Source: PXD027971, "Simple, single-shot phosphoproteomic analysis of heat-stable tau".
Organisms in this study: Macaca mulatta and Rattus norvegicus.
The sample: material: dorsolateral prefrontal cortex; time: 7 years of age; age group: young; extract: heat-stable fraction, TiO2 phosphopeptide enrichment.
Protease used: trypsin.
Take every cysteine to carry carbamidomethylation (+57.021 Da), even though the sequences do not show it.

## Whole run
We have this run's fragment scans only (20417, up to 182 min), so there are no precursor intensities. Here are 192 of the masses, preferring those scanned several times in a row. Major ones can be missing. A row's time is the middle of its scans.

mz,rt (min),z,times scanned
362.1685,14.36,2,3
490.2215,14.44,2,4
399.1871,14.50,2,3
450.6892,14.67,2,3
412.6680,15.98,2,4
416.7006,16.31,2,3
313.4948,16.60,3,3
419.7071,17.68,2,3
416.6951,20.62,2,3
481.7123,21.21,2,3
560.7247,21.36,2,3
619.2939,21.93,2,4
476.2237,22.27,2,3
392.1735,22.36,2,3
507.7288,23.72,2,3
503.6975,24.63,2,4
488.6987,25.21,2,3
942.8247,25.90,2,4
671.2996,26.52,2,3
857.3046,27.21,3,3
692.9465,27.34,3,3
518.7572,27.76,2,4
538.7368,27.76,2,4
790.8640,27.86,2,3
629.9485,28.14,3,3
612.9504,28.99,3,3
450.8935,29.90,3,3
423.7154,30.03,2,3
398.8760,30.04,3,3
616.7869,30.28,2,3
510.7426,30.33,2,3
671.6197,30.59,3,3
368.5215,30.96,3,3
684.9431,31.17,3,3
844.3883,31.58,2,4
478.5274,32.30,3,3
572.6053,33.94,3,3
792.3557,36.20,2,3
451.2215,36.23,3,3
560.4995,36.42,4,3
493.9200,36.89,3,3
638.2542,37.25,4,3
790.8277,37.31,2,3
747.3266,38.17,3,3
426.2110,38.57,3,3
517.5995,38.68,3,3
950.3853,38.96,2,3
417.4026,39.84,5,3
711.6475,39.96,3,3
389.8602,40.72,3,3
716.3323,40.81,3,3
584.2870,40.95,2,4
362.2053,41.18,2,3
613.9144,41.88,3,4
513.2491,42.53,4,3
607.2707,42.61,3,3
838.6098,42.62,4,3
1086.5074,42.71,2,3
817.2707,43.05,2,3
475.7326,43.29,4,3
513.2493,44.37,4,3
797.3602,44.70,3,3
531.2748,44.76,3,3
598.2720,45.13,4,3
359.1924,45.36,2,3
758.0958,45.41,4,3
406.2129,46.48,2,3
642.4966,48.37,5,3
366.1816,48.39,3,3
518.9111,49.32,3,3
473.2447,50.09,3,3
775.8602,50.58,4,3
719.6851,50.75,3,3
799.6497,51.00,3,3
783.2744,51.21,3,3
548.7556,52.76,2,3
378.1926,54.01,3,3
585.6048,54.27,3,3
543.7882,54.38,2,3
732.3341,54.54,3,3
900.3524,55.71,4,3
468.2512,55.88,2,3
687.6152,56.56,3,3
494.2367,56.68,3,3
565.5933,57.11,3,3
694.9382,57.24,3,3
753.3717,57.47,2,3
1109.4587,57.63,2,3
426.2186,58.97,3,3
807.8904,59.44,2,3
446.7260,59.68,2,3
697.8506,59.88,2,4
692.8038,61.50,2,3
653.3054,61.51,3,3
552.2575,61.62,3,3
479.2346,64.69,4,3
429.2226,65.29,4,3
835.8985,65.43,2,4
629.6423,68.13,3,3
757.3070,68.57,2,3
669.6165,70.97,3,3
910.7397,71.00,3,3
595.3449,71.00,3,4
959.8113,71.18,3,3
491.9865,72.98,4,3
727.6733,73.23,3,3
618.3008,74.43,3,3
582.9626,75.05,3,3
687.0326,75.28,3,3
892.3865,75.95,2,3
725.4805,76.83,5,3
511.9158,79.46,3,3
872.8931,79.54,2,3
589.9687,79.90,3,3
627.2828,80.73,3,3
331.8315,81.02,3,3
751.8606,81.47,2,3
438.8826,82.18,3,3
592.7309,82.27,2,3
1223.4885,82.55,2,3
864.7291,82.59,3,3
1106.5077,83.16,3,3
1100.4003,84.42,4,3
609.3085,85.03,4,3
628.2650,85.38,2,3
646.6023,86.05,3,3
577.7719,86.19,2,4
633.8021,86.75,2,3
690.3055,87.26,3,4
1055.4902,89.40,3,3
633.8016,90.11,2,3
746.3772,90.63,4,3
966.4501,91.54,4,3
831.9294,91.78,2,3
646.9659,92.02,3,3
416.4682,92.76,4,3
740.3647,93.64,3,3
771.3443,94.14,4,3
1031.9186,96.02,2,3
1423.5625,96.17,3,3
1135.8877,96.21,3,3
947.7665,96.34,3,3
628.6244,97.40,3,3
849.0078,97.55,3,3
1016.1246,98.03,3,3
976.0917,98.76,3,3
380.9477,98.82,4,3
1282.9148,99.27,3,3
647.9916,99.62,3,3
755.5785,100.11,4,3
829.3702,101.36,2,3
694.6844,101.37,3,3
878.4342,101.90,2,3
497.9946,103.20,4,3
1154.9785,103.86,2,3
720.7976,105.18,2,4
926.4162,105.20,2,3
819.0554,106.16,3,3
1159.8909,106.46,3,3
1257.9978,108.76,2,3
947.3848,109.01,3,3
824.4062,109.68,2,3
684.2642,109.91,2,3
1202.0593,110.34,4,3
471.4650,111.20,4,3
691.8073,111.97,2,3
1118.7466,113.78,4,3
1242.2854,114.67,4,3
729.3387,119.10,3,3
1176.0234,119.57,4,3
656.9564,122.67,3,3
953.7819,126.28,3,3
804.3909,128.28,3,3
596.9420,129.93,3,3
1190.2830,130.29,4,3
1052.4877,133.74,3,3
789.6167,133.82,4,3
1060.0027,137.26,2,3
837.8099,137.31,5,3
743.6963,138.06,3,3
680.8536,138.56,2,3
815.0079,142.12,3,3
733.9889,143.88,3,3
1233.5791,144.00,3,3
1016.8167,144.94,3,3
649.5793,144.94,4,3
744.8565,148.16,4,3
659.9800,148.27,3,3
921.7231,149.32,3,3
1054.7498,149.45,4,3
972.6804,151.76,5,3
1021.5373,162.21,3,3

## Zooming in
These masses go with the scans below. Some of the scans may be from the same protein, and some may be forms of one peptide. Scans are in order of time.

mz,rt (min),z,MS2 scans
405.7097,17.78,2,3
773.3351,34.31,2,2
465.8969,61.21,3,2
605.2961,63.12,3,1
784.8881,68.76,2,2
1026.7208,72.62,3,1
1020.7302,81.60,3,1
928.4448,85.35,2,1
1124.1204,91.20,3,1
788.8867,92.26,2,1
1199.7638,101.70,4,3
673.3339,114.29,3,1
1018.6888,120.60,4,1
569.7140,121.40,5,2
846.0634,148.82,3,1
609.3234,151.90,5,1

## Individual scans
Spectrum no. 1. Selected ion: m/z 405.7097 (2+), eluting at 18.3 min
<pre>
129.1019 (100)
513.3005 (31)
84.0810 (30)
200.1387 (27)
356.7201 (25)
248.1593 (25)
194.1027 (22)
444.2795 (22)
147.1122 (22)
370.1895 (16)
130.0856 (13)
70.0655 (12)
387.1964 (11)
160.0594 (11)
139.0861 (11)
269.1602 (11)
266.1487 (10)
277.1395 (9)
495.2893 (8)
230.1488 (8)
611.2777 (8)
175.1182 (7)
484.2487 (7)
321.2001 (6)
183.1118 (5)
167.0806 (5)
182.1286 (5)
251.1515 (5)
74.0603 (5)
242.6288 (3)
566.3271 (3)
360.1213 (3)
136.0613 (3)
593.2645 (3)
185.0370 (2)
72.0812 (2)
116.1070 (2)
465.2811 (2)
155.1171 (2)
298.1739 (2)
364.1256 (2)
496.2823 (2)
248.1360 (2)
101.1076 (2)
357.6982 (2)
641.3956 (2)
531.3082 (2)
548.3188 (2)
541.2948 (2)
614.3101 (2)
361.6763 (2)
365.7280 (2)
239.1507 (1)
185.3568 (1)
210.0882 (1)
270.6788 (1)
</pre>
Matched peaks: no ion series assigned
Proposed sequence: no confident match

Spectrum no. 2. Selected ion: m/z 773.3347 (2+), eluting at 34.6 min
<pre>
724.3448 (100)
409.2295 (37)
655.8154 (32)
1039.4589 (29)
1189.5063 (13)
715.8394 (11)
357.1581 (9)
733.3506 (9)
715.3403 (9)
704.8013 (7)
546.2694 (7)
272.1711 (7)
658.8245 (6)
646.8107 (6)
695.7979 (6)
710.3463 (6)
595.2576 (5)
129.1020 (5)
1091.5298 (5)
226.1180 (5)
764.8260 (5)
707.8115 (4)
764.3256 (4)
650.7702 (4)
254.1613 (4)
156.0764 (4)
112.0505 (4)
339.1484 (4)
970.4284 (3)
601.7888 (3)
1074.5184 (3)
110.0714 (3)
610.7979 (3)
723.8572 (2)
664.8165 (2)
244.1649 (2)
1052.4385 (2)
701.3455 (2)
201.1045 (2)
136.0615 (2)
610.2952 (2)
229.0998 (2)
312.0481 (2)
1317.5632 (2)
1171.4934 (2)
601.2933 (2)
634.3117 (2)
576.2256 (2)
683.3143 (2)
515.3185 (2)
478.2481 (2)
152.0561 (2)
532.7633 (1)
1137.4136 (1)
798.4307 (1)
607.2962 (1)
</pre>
Matched peaks: [(110.0714, "imm H"), (156.0764, "y1"), (201.1045, "a2"), (226.1180, "internal PQ"), (229.0998, "b2"), (254.1613, "internal PR"), (339.1484, "b3-18"), (357.1581, "b3"), (409.2295, "y3"), (478.2481, "y4-98"), (546.2694, "y10-98(2+)"), (576.2256, "y4"), (595.2576, "y10(2+)"), (607.2962, "y5-98"), (610.2952, "y11-98(2+)"), (610.7979, "y11-98(2+) M+1"), (646.8107, "b12-98(2+)"), (650.7702, "y11-17(2+)"), (658.8245, "y12-98(2+)"), (695.7979, "b12(2+)"), (707.8115, "y12(2+)"), (724.3448, "p-98(2+)"), (764.3256, "p-18(2+)"), (764.8260, "p-17(2+)"), (1039.4589, "b10-98"), (1091.5298, "y10-98"), (1171.4934, "y10-18"), (1189.5063, "y10"), (1317.5632, "y11")]
Proposed sequence: MPQPSSGRES[Phospho]PRH
Estimated confidence: confident

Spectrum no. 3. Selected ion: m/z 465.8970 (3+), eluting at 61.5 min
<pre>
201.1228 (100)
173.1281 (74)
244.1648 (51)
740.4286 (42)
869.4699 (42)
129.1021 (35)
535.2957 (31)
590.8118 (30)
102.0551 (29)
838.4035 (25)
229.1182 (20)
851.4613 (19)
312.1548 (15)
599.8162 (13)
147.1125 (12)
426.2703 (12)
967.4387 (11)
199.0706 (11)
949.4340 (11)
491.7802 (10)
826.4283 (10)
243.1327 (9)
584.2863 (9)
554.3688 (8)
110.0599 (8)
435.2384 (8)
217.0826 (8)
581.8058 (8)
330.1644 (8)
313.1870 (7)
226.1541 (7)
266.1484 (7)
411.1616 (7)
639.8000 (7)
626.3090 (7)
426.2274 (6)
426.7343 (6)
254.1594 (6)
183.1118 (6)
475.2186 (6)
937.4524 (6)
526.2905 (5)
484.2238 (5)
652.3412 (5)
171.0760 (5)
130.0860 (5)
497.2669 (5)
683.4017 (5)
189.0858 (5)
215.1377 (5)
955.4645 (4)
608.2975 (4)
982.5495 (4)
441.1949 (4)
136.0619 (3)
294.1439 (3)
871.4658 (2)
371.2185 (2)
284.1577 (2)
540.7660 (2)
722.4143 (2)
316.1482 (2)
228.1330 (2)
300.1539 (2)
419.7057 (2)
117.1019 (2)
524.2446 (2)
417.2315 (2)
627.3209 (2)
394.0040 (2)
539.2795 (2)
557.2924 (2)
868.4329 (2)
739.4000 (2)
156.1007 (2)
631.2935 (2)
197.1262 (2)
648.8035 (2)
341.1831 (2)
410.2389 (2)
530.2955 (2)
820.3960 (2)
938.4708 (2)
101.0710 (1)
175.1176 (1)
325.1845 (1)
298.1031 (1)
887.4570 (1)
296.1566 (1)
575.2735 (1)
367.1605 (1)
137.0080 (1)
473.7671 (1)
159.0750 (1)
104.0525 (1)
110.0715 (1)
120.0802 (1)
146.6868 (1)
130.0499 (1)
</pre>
Matched peaks: [(102.0551, "a1"), (120.0802, "imm F"), (175.1176, "y1"), (201.1228, "a2"), (229.1182, "b2"), (254.1594, "y2-18"), (316.1482, "b3"), (435.2384, "y8-98(2+)"), (475.2186, "y8-18(2+)"), (484.2238, "y8(2+)"), (491.7802, "y9-98(2+)"), (526.2905, "b5"), (535.2957, "y10-98(2+)"), (540.7660, "y9(2+)"), (575.2735, "y10-18(2+)"), (584.2863, "y10(2+)"), (739.4000, "b7"), (869.4699, "y8-98"), (949.4340, "y8-18"), (967.4387, "y8"), (982.5495, "y9-98")]
Proposed sequence: EVSLPRGAFS[Phospho]PR
Estimated confidence: leaning
Competing matches: VESLPRGAFS[Phospho]PR [doubtful]

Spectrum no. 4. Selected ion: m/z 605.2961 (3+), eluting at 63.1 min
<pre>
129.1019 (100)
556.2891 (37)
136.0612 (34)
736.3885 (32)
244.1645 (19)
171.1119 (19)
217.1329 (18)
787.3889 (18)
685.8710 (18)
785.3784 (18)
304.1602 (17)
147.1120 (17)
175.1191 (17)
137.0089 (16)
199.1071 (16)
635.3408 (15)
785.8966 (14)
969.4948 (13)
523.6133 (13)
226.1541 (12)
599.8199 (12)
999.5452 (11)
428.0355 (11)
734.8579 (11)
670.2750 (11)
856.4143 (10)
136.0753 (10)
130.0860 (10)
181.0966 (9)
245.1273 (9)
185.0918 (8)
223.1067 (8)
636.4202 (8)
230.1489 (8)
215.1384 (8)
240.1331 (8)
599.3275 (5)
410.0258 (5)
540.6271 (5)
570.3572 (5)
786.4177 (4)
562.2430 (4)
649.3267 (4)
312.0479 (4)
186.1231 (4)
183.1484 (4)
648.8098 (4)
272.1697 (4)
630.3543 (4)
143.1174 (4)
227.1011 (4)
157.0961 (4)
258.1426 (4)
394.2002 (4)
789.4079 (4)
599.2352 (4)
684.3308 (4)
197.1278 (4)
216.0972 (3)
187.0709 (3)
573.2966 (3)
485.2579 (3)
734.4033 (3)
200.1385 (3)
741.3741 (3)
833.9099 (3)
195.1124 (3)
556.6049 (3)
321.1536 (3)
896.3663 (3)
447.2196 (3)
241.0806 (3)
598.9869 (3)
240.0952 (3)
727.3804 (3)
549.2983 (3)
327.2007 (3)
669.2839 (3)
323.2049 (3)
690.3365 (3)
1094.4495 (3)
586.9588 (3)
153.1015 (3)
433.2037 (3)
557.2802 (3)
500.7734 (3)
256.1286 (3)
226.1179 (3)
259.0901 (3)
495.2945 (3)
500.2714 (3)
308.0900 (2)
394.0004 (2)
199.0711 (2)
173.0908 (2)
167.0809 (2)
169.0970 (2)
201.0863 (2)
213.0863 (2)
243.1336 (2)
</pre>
Matched peaks: [(175.1191, "y1"), (217.1329, "a2"), (245.1273, "b2"), (304.1602, "y2"), (394.2002, "y6(2+)"), (433.2037, "y3"), (447.2196, "b4"), (485.2579, "y8-98(2+)"), (549.2983, "y9-98(2+)"), (562.2430, "y4"), (599.8199, "y10-98(2+)"), (635.3408, "y11-98(2+)"), (648.8098, "y10(2+)"), (684.3308, "y11(2+)"), (685.8710, "y12-98(2+)"), (690.3365, "y5"), (734.8579, "y12(2+)"), (736.3885, "y13-98(2+)"), (785.3784, "y13(2+)"), (787.3889, "y6"), (833.9099, "y14(2+)"), (856.4143, "y7-98"), (969.4948, "y8-98")]
Proposed sequence: FPTTATKIS[Phospho]PKEEER
Estimated confidence: confident

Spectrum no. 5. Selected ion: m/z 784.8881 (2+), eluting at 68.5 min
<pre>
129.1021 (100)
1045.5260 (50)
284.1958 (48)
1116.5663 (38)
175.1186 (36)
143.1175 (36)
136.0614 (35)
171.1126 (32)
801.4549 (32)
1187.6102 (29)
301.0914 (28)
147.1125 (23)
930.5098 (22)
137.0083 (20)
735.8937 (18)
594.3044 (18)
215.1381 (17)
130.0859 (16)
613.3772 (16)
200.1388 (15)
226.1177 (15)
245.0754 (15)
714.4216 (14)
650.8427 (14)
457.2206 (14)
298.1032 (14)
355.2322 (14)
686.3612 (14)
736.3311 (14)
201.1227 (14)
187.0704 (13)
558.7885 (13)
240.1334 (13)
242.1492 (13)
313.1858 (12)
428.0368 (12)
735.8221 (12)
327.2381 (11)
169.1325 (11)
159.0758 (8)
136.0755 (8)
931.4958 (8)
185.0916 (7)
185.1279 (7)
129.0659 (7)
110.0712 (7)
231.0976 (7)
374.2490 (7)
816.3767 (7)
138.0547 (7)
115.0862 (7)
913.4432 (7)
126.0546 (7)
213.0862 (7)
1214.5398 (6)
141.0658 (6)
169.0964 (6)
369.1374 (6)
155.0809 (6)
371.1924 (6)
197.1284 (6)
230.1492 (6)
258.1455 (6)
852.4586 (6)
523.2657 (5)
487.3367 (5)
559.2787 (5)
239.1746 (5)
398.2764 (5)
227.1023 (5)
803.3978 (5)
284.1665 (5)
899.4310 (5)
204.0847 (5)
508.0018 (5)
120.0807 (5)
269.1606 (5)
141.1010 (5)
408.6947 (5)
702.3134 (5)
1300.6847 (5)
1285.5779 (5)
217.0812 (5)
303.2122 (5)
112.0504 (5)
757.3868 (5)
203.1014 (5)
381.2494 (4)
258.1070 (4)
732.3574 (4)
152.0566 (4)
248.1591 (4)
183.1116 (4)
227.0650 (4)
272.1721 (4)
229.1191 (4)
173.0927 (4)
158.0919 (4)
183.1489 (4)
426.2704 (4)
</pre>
Matched peaks: [(141.0658, "internal TG-18"), (143.1175, "a2"), (158.0919, "y1-17"), (159.0758, "internal TG"), (171.1126, "b2"), (175.1186, "y1"), (185.1279, "internal LA"), (187.0704, "internal AD"), (200.1388, "internal AK"), (217.0812, "internal ES"), (227.0650, "internal DE-18"), (245.0754, "internal DE"), (258.1070, "internal AAD"), (284.1958, "b3"), (303.2122, "y2"), (327.2381, "a4"), (355.2322, "b4"), (371.1924, "internal LAAD"), (374.2490, "y3"), (398.2764, "a5"), (426.2704, "b5"), (487.3367, "y4"), (523.2657, "y10-98(2+)"), (558.7885, "y11-98(2+)"), (594.3044, "y12-98(2+)"), (613.3772, "y6-98"), (650.8427, "y13-98(2+)"), (714.4216, "y7-98"), (735.8937, "p-98(2+)"), (801.4549, "y8-98"), (899.4310, "y8"), (930.5098, "y9-98"), (1045.5260, "y10-98"), (1116.5663, "y11-98"), (1187.6102, "y12-98"), (1214.5398, "y11"), (1285.5779, "y12"), (1300.6847, "y13-98")]
Proposed sequence: GILAADESTGS[Phospho]IAKR
Estimated confidence: fairly confident

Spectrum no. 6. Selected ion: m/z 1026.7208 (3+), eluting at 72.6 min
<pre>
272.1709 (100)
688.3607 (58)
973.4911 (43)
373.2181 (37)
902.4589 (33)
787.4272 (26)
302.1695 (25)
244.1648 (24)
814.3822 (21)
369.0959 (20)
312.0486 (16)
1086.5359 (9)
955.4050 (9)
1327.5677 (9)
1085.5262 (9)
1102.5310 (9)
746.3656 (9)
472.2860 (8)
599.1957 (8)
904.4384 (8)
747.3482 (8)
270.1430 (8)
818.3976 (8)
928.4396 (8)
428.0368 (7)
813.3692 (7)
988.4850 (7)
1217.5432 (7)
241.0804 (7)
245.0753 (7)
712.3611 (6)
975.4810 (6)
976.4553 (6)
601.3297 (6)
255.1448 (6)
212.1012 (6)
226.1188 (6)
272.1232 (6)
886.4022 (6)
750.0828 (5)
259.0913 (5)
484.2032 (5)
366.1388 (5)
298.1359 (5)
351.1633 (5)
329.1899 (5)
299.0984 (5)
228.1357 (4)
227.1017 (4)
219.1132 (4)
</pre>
Matched peaks: no ion series assigned
Proposed sequence: no peptide assigned

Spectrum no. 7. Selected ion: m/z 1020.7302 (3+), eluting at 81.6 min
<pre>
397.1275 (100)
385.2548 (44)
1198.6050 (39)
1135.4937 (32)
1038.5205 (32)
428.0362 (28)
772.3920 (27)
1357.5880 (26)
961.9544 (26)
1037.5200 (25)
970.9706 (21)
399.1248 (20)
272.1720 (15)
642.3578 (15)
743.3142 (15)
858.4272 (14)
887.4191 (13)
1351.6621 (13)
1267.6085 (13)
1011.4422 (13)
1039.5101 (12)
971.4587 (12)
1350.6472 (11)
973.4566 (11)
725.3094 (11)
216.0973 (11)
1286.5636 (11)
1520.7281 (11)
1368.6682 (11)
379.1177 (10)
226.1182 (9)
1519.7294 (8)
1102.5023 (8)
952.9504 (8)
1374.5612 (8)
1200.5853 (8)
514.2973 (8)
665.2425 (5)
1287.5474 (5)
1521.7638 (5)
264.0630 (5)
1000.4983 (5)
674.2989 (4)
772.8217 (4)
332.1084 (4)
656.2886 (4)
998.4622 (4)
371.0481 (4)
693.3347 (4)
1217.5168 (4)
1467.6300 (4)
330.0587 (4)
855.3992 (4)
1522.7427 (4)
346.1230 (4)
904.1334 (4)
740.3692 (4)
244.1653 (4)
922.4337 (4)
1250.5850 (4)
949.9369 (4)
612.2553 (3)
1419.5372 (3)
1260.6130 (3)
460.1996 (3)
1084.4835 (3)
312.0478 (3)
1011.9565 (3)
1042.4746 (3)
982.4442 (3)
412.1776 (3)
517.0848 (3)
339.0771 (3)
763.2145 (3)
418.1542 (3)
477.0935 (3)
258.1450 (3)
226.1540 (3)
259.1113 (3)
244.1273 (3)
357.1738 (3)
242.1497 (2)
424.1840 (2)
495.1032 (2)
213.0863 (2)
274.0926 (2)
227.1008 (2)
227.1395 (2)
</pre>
Matched peaks: [(216.0973, "b2"), (385.2548, "y3"), (418.1542, "b4"), (514.2973, "y4"), (642.3578, "y5"), (740.3692, "y6-17"), (858.4272, "y7"), (973.4566, "y8"), (1084.4835, "y9-18"), (1102.5023, "y9"), (1217.5168, "y10"), (1286.5636, "y11-98"), (1357.5880, "y12-98"), (1419.5372, "b12")]
Proposed sequence: SQSDLDDQHDYDSVAS[Phospho]DEDTDQEPLR
Estimated confidence: fairly confident

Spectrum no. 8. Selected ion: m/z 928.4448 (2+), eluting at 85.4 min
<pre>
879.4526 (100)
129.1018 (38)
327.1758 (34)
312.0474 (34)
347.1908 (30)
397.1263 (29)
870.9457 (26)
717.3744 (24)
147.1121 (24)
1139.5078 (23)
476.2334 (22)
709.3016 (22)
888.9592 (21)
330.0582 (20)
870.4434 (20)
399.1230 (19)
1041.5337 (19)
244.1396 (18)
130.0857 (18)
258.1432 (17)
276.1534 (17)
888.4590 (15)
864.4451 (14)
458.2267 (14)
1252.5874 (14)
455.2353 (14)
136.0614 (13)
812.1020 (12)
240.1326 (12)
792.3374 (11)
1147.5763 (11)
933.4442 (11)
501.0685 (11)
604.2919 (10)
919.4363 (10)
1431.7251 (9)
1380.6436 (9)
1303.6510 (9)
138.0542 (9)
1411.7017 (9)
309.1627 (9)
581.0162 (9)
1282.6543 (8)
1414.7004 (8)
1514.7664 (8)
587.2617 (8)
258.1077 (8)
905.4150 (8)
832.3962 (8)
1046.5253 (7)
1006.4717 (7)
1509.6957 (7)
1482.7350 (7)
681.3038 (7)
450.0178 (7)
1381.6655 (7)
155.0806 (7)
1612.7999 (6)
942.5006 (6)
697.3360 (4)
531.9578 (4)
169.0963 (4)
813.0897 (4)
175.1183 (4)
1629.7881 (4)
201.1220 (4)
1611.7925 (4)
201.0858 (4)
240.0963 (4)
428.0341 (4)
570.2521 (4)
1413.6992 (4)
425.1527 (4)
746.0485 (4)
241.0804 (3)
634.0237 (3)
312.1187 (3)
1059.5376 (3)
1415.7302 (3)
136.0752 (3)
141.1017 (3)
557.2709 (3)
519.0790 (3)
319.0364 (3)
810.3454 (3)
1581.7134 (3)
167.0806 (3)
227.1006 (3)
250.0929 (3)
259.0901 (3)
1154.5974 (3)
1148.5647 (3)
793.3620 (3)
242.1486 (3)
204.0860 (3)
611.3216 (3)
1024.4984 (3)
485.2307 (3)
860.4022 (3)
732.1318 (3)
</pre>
Matched peaks: [(129.1018, "y1-18"), (130.0857, "y1-17"), (147.1121, "y1"), (201.0858, "internal EA"), (201.1220, "internal VT"), (240.0963, "internal QE-18"), (242.1486, "internal LQ"), (244.1396, "b2"), (258.1077, "internal QE"), (258.1432, "y2-18"), (276.1534, "y2"), (327.1758, "b3-98"), (347.1908, "y3"), (425.1527, "b3"), (455.2353, "b4-98"), (458.2267, "y4-18"), (476.2334, "y4"), (570.2521, "b10(2+)"), (587.2617, "y5-17"), (604.2919, "y5"), (611.3216, "b6-98"), (681.3038, "a6"), (709.3016, "b6"), (717.3744, "y6"), (792.3374, "b7-18"), (810.3454, "b7"), (832.3962, "y7"), (879.4526, "p-98(2+)"), (905.4150, "b8-18"), (919.4363, "p-18(2+)"), (933.4442, "y8"), (1006.4717, "b9-18"), (1041.5337, "b10-98"), (1046.5253, "y9"), (1139.5078, "b10"), (1147.5763, "y10"), (1154.5974, "b11-98"), (1252.5874, "b11"), (1282.6543, "b12-98"), (1380.6436, "b12"), (1411.7017, "b13-98"), (1413.6992, "y13-18"), (1414.7004, "y13-17"), (1431.7251, "y13"), (1482.7350, "b14-98"), (1509.6957, "b13"), (1514.7664, "y14-98"), (1611.7925, "b15-98"), (1612.7999, "b15-98 M+1")]
Proposed sequence: RST[Phospho]QGVTLTDLQEAEK
Estimated confidence: fairly confident
Competing matches: RS[Phospho]TQGVTLTDLQEAEK [doubtful]

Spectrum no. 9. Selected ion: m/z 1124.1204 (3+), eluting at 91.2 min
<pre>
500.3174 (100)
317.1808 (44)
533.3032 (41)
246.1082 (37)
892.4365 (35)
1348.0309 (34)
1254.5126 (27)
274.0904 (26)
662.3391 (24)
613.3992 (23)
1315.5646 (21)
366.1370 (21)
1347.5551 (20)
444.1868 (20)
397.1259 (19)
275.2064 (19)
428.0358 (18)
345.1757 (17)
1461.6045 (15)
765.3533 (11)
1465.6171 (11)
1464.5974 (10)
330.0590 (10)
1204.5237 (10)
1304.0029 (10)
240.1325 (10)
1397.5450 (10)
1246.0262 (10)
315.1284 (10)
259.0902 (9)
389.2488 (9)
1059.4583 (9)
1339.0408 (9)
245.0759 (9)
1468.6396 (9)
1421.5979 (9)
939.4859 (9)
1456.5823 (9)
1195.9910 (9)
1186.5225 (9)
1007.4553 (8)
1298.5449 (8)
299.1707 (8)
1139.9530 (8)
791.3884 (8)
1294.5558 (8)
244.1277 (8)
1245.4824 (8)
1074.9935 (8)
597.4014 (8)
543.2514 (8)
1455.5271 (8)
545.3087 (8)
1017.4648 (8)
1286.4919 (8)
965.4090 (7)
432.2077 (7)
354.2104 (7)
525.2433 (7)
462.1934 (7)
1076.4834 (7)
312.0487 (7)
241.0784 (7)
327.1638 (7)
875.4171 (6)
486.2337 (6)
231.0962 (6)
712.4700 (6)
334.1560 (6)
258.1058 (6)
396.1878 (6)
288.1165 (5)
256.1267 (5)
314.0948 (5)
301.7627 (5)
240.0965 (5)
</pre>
Matched peaks: [(244.1277, "internal GVS"), (246.1082, "b3"), (275.2064, "y2"), (317.1808, "a4"), (327.1638, "b4-18"), (345.1757, "b4"), (389.2488, "y3"), (432.2077, "b5"), (533.3032, "y5"), (662.3391, "y6"), (765.3533, "b7"), (791.3884, "y7"), (875.4171, "y8-17"), (892.4365, "y8"), (1007.4553, "y9"), (1076.4834, "y10-98"), (1139.9530, "y20-98(2+)"), (1254.5126, "y22-98(2+)"), (1347.5551, "y23-98(2+)"), (1464.5974, "y25-98(2+)")]
Proposed sequence: STGVSFWTQDSDENEQEQQS[Phospho]DTEEGSNKK
Estimated confidence: fairly confident
Competing matches: STGVSFWTQDS[Phospho]DENEQEQQSDTEEGSNKK [doubtful]

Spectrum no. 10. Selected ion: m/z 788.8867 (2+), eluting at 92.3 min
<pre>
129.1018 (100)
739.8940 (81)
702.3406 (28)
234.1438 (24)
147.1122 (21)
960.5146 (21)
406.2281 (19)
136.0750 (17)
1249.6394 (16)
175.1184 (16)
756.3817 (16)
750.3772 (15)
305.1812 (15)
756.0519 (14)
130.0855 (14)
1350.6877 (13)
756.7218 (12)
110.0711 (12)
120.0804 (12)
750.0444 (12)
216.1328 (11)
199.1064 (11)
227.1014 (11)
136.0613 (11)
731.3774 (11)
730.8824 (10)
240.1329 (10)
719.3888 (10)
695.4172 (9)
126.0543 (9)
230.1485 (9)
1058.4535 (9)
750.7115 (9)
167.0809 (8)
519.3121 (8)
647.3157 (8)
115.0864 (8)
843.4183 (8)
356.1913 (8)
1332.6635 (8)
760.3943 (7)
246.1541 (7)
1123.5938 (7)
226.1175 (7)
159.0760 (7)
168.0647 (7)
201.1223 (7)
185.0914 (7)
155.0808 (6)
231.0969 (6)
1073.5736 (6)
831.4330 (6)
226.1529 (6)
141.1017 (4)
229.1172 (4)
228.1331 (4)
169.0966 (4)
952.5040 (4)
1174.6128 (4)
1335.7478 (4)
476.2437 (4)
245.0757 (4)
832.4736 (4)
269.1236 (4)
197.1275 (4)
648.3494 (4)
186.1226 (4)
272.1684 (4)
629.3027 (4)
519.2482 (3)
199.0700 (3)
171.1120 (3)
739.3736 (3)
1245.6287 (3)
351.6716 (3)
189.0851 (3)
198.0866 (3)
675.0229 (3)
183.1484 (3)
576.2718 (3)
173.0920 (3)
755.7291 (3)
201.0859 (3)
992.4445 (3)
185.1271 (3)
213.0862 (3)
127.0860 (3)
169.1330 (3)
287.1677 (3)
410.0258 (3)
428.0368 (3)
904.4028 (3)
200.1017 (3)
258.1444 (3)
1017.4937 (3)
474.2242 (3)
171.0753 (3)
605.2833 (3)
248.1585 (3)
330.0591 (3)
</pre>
Matched peaks: [(129.1018, "y1-18"), (130.0855, "y1-17"), (136.0750, "imm Y"), (147.1122, "y1"), (216.1328, "y2-18"), (230.1485, "b2"), (234.1438, "y2"), (287.1677, "b3"), (305.1812, "y3"), (356.1913, "b4-98"), (406.2281, "y4"), (519.2482, "b5-98"), (519.3121, "y5"), (576.2718, "b6-98"), (647.3157, "b7-98"), (648.3494, "y6"), (719.3888, "y7"), (739.8940, "p-98(2+)"), (760.3943, "b8-98"), (831.4330, "b9-98"), (832.4736, "y8"), (1058.4535, "b10"), (1123.5938, "y11"), (1174.6128, "b12-98"), (1249.6394, "y13-98"), (1332.6635, "b14-98"), (1350.6877, "y14-98")]
Proposed sequence: KTGS[Phospho]YGALAEITASK
Estimated confidence: confident

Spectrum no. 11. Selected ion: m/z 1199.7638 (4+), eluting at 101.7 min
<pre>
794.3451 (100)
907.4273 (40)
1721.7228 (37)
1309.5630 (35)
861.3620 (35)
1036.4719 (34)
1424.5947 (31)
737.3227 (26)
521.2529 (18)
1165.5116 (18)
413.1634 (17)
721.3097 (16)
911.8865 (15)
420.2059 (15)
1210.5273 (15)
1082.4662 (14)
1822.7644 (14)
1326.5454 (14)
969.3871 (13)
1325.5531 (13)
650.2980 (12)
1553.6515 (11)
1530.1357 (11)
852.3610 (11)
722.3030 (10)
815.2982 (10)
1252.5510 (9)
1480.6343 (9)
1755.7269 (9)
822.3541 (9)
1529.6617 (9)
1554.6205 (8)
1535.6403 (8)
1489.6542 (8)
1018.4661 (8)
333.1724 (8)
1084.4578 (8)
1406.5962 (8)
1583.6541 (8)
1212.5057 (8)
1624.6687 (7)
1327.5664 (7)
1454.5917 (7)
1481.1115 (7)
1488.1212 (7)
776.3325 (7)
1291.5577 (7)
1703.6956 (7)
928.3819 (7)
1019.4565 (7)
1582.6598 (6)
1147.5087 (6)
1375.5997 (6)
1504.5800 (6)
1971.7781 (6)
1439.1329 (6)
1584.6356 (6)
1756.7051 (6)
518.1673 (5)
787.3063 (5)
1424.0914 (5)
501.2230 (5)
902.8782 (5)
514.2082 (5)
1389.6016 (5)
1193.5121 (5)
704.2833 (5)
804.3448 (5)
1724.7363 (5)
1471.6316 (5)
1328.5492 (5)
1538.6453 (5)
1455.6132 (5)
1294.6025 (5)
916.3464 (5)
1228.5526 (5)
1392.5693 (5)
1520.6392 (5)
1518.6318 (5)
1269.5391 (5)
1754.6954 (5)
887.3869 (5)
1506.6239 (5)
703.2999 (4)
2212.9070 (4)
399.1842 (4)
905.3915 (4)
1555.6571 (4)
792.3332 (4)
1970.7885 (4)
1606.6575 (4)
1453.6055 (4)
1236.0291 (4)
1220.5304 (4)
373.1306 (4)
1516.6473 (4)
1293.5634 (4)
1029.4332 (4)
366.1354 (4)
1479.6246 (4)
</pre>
Matched peaks: no ion series assigned
Proposed sequence: unknown

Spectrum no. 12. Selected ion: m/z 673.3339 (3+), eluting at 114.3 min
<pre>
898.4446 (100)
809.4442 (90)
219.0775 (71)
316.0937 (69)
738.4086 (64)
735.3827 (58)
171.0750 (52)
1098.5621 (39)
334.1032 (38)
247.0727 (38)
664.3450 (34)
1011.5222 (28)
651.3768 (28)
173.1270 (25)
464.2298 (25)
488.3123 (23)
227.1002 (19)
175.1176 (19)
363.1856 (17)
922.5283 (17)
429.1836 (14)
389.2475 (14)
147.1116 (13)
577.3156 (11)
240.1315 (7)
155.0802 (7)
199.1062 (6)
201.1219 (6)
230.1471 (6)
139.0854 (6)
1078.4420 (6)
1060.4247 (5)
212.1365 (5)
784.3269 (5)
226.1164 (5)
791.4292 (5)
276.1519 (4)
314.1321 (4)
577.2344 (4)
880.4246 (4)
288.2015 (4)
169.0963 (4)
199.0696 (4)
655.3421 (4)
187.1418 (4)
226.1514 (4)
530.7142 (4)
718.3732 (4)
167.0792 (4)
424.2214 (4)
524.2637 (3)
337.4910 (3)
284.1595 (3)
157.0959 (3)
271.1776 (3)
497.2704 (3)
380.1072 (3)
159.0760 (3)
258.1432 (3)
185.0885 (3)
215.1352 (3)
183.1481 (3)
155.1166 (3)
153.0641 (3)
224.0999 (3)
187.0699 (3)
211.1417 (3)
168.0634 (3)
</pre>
Matched peaks: [(175.1176, "y1"), (212.1365, "b2-18"), (230.1471, "b2"), (271.1776, "y2-17"), (288.2015, "y2"), (314.1321, "internal PES"), (389.2475, "y3"), (488.3123, "y4"), (497.2704, "b5-98"), (577.2344, "b5-18"), (651.3768, "y5"), (738.4086, "y6"), (791.4292, "y7-18"), (809.4442, "y7"), (922.5283, "y8"), (1078.4420, "b10-18")]
Proposed sequence: TKS[Phospho]PTPESSTIASYVTLR
Estimated confidence: leaning
Competing matches: TKSPT[Phospho]PESSTIASYVTLR [doubtful]
Probable second peptide in the scan: DMSLYASLTSEK (2+), giving y1 147.1116, b2 247.0727, y2 276.1519, b3 334.1032, y3 363.1856, y4 464.2298, y5 577.3156, y6 664.3450, y7 735.3827, y8 898.4446, y9 1011.5222, y10 1098.5621

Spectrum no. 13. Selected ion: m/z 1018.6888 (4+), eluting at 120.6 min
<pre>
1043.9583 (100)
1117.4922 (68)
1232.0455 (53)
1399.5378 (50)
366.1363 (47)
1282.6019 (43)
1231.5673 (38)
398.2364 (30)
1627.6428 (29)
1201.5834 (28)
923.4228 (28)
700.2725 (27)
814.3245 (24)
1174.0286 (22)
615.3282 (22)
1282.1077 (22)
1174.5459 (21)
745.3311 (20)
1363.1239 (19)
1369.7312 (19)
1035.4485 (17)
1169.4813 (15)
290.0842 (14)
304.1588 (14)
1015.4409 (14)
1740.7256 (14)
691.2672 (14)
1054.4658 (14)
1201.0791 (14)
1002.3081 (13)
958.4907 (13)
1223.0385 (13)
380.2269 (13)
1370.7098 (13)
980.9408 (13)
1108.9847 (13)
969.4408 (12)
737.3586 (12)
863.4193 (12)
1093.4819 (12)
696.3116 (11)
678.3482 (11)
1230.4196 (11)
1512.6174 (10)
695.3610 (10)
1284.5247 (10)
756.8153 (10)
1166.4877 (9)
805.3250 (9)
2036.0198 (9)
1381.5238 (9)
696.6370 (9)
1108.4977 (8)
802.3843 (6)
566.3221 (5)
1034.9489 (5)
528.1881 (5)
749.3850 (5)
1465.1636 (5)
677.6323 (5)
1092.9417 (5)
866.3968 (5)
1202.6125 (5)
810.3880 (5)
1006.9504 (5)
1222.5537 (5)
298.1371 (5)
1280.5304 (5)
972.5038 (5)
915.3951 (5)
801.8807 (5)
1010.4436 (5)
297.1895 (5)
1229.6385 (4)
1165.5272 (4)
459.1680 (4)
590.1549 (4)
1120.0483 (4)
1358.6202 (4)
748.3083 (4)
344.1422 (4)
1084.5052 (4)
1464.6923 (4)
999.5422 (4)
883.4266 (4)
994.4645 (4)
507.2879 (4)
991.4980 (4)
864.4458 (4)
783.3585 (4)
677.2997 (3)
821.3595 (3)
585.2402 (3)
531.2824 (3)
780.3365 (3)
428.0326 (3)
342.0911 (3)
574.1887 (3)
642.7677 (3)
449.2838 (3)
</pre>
Matched peaks: [(297.1895, "b3"), (298.1371, "internal PAE"), (304.1588, "y2"), (344.1422, "internal DDI"), (380.2269, "b4-18"), (398.2364, "b4"), (459.1680, "internal DDDI"), (528.1881, "internal PAEDD"), (566.3221, "b6"), (585.2402, "b11(2+)"), (615.3282, "y10(2+)"), (642.7677, "b12(2+)"), (678.3482, "b7-17"), (691.2672, "b13-18(2+)"), (695.3610, "b7"), (700.2725, "b13(2+)"), (737.3586, "y12(2+)"), (748.3083, "b14-17(2+)"), (756.8153, "b14(2+)"), (801.8807, "y13(2+)"), (802.3843, "y13(2+) M+1"), (805.3250, "b15-18(2+)"), (810.3880, "b8"), (814.3245, "b15(2+)"), (866.3968, "y14(2+)"), (923.4228, "y15(2+)"), (972.5038, "y8"), (980.9408, "y16(2+)"), (1015.4409, "y17-98(2+)"), (1043.9583, "y18-98(2+)"), (1054.4658, "b10"), (1092.9417, "y18(2+)"), (1117.4922, "y19-98(2+)"), (1166.4877, "y19(2+)"), (1169.4813, "b11"), (1174.0286, "y20-98(2+)"), (1229.6385, "y10"), (1280.5304, "y21(2+)"), (1284.5247, "b12"), (1381.5238, "b13-18"), (1399.5378, "b13"), (1512.6174, "b14"), (1627.6428, "b15"), (1740.7256, "b16")]
Proposed sequence: KPATPAEDDEDDDIDLFGS[Phospho]DNEEEDKEAAQLREER
Estimated confidence: fairly confident

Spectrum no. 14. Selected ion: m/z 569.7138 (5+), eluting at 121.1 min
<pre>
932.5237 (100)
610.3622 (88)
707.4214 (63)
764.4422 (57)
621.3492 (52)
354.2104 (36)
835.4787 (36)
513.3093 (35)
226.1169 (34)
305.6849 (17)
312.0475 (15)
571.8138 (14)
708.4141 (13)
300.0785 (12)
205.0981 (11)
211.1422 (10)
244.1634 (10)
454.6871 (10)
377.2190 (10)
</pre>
Matched peaks: no ion series assigned
Proposed sequence: no peptide assigned

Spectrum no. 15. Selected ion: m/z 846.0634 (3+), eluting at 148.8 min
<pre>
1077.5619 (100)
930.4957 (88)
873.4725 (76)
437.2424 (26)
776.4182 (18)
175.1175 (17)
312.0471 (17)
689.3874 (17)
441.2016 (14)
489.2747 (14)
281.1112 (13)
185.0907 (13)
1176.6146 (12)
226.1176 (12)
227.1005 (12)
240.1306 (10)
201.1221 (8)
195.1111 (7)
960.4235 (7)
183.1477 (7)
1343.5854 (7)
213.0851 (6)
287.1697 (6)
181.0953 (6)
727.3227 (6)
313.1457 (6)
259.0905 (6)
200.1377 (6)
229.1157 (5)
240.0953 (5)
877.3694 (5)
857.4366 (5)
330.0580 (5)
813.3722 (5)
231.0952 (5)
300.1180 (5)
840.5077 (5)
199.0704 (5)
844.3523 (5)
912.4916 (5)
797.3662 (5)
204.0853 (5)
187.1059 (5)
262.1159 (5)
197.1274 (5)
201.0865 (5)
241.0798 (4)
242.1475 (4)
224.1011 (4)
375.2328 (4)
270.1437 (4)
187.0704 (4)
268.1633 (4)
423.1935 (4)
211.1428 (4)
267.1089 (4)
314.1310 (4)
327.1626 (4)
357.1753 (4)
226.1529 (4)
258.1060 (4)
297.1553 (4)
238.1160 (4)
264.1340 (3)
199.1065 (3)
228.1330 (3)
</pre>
Matched peaks: [(175.1175, "y1"), (181.0953, "internal PT-18"), (185.0907, "internal PS"), (199.1065, "internal PT"), (200.1377, "internal LN-28"), (201.1221, "internal TV"), (228.1330, "internal LN"), (262.1159, "internal FN"), (297.1553, "b4-18"), (375.2328, "y3"), (437.2424, "y8(2+)"), (441.2016, "b6-98"), (489.2747, "y4"), (689.3874, "y6"), (776.4182, "y7"), (813.3722, "b10-98"), (873.4725, "y8"), (912.4916, "y9-18"), (930.4957, "y9"), (1077.5619, "y10")]
Proposed sequence: GSGLGS[Phospho]PTSSFNSTVFGPSSLNSLR
Estimated confidence: tentative
Competing matches: GS[Phospho]GLGSPTSSFNSTVFGPSSLNSLR [doubtful]; GSGLGSPTSSFNS[Phospho]TVFGPSSLNSLR [doubtful]; GSGLGSPTSS[Phospho]FNSTVFGPSSLNSLR [doubtful]

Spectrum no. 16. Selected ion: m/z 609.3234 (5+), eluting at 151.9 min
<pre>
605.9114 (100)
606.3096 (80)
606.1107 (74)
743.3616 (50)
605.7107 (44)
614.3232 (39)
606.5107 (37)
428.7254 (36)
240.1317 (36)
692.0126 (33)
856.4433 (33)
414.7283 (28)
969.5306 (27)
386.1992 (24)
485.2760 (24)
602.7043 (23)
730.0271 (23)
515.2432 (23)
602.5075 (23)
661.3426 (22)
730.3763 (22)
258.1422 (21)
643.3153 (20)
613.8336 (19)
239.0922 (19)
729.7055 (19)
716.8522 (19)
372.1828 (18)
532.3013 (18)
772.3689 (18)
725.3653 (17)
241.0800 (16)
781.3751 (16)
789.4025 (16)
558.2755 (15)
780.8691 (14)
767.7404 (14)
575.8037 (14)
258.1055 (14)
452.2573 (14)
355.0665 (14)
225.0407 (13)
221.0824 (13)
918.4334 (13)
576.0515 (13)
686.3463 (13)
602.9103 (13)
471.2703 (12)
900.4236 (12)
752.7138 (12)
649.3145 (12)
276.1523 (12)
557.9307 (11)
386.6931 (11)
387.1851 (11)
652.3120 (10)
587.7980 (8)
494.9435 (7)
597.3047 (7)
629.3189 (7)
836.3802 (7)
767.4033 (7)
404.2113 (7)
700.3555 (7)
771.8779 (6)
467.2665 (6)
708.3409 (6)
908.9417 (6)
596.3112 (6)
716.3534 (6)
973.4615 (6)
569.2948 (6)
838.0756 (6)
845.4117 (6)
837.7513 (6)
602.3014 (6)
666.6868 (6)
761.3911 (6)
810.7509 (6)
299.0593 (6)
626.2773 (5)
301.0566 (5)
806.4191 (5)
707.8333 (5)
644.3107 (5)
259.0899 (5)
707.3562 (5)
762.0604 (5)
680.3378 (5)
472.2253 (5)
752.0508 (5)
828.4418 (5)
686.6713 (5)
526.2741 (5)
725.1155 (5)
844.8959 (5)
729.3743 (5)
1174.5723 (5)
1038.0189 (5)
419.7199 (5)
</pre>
Matched peaks: no ion series assigned
Proposed sequence: not identified

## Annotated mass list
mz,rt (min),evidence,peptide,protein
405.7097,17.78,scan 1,not assigned,-
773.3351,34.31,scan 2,MPQPSSGRES[Phospho]PRH,NDUFV3
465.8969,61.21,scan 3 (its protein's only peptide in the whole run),EVSLPRGAFS[Phospho]PR (uncertain),"Cdk4, if the peptide is right (rests on one peptide)"
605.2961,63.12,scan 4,FPTTATKIS[Phospho]PKEEER,PPP1R12A
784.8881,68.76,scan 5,GILAADESTGS[Phospho]IAKR,ALDOA
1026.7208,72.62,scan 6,not assigned,-
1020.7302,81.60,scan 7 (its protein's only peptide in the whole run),SQSDLDDQHDYDSVAS[Phospho]DEDTDQEPLR,Arf-GAP domain-containing protein (G7NGS2) (rests on one peptide)
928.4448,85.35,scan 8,RST[Phospho]QGVTLTDLQEAEK (site uncertain),PPP1R12A
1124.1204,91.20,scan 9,STGVSFWTQDSDENEQEQQS[Phospho]DTEEGSNKK (site uncertain),PPP1R12A
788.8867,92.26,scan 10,KTGS[Phospho]YGALAEITASK,PPP1R12A
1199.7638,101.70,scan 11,not assigned,-
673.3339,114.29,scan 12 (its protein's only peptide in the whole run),TKS[Phospho]PTPESSTIASYVTLR (site uncertain),PLEKHA5 (rests on one peptide)
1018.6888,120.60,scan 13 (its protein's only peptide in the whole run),KPATPAEDDEDDDIDLFGS[Phospho]DNEEEDKEAAQLREER,EEF1D (rests on one peptide)
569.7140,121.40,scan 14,not assigned,-
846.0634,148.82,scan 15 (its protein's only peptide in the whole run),GSGLGS[Phospho]PTSSFNSTVFGPSSLNSLR (site uncertain),FOXO3 (rests on one peptide)
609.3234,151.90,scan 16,not assigned,-

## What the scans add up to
- Scans 4, 8, 9 and 10: 4 peptides of Protein phosphatase 1 regulatory subunit (PPP1R12A, I0FRY0). These scans cover residues 414-428, 442-456, 694-709 and 851-879 of its 1029 residues.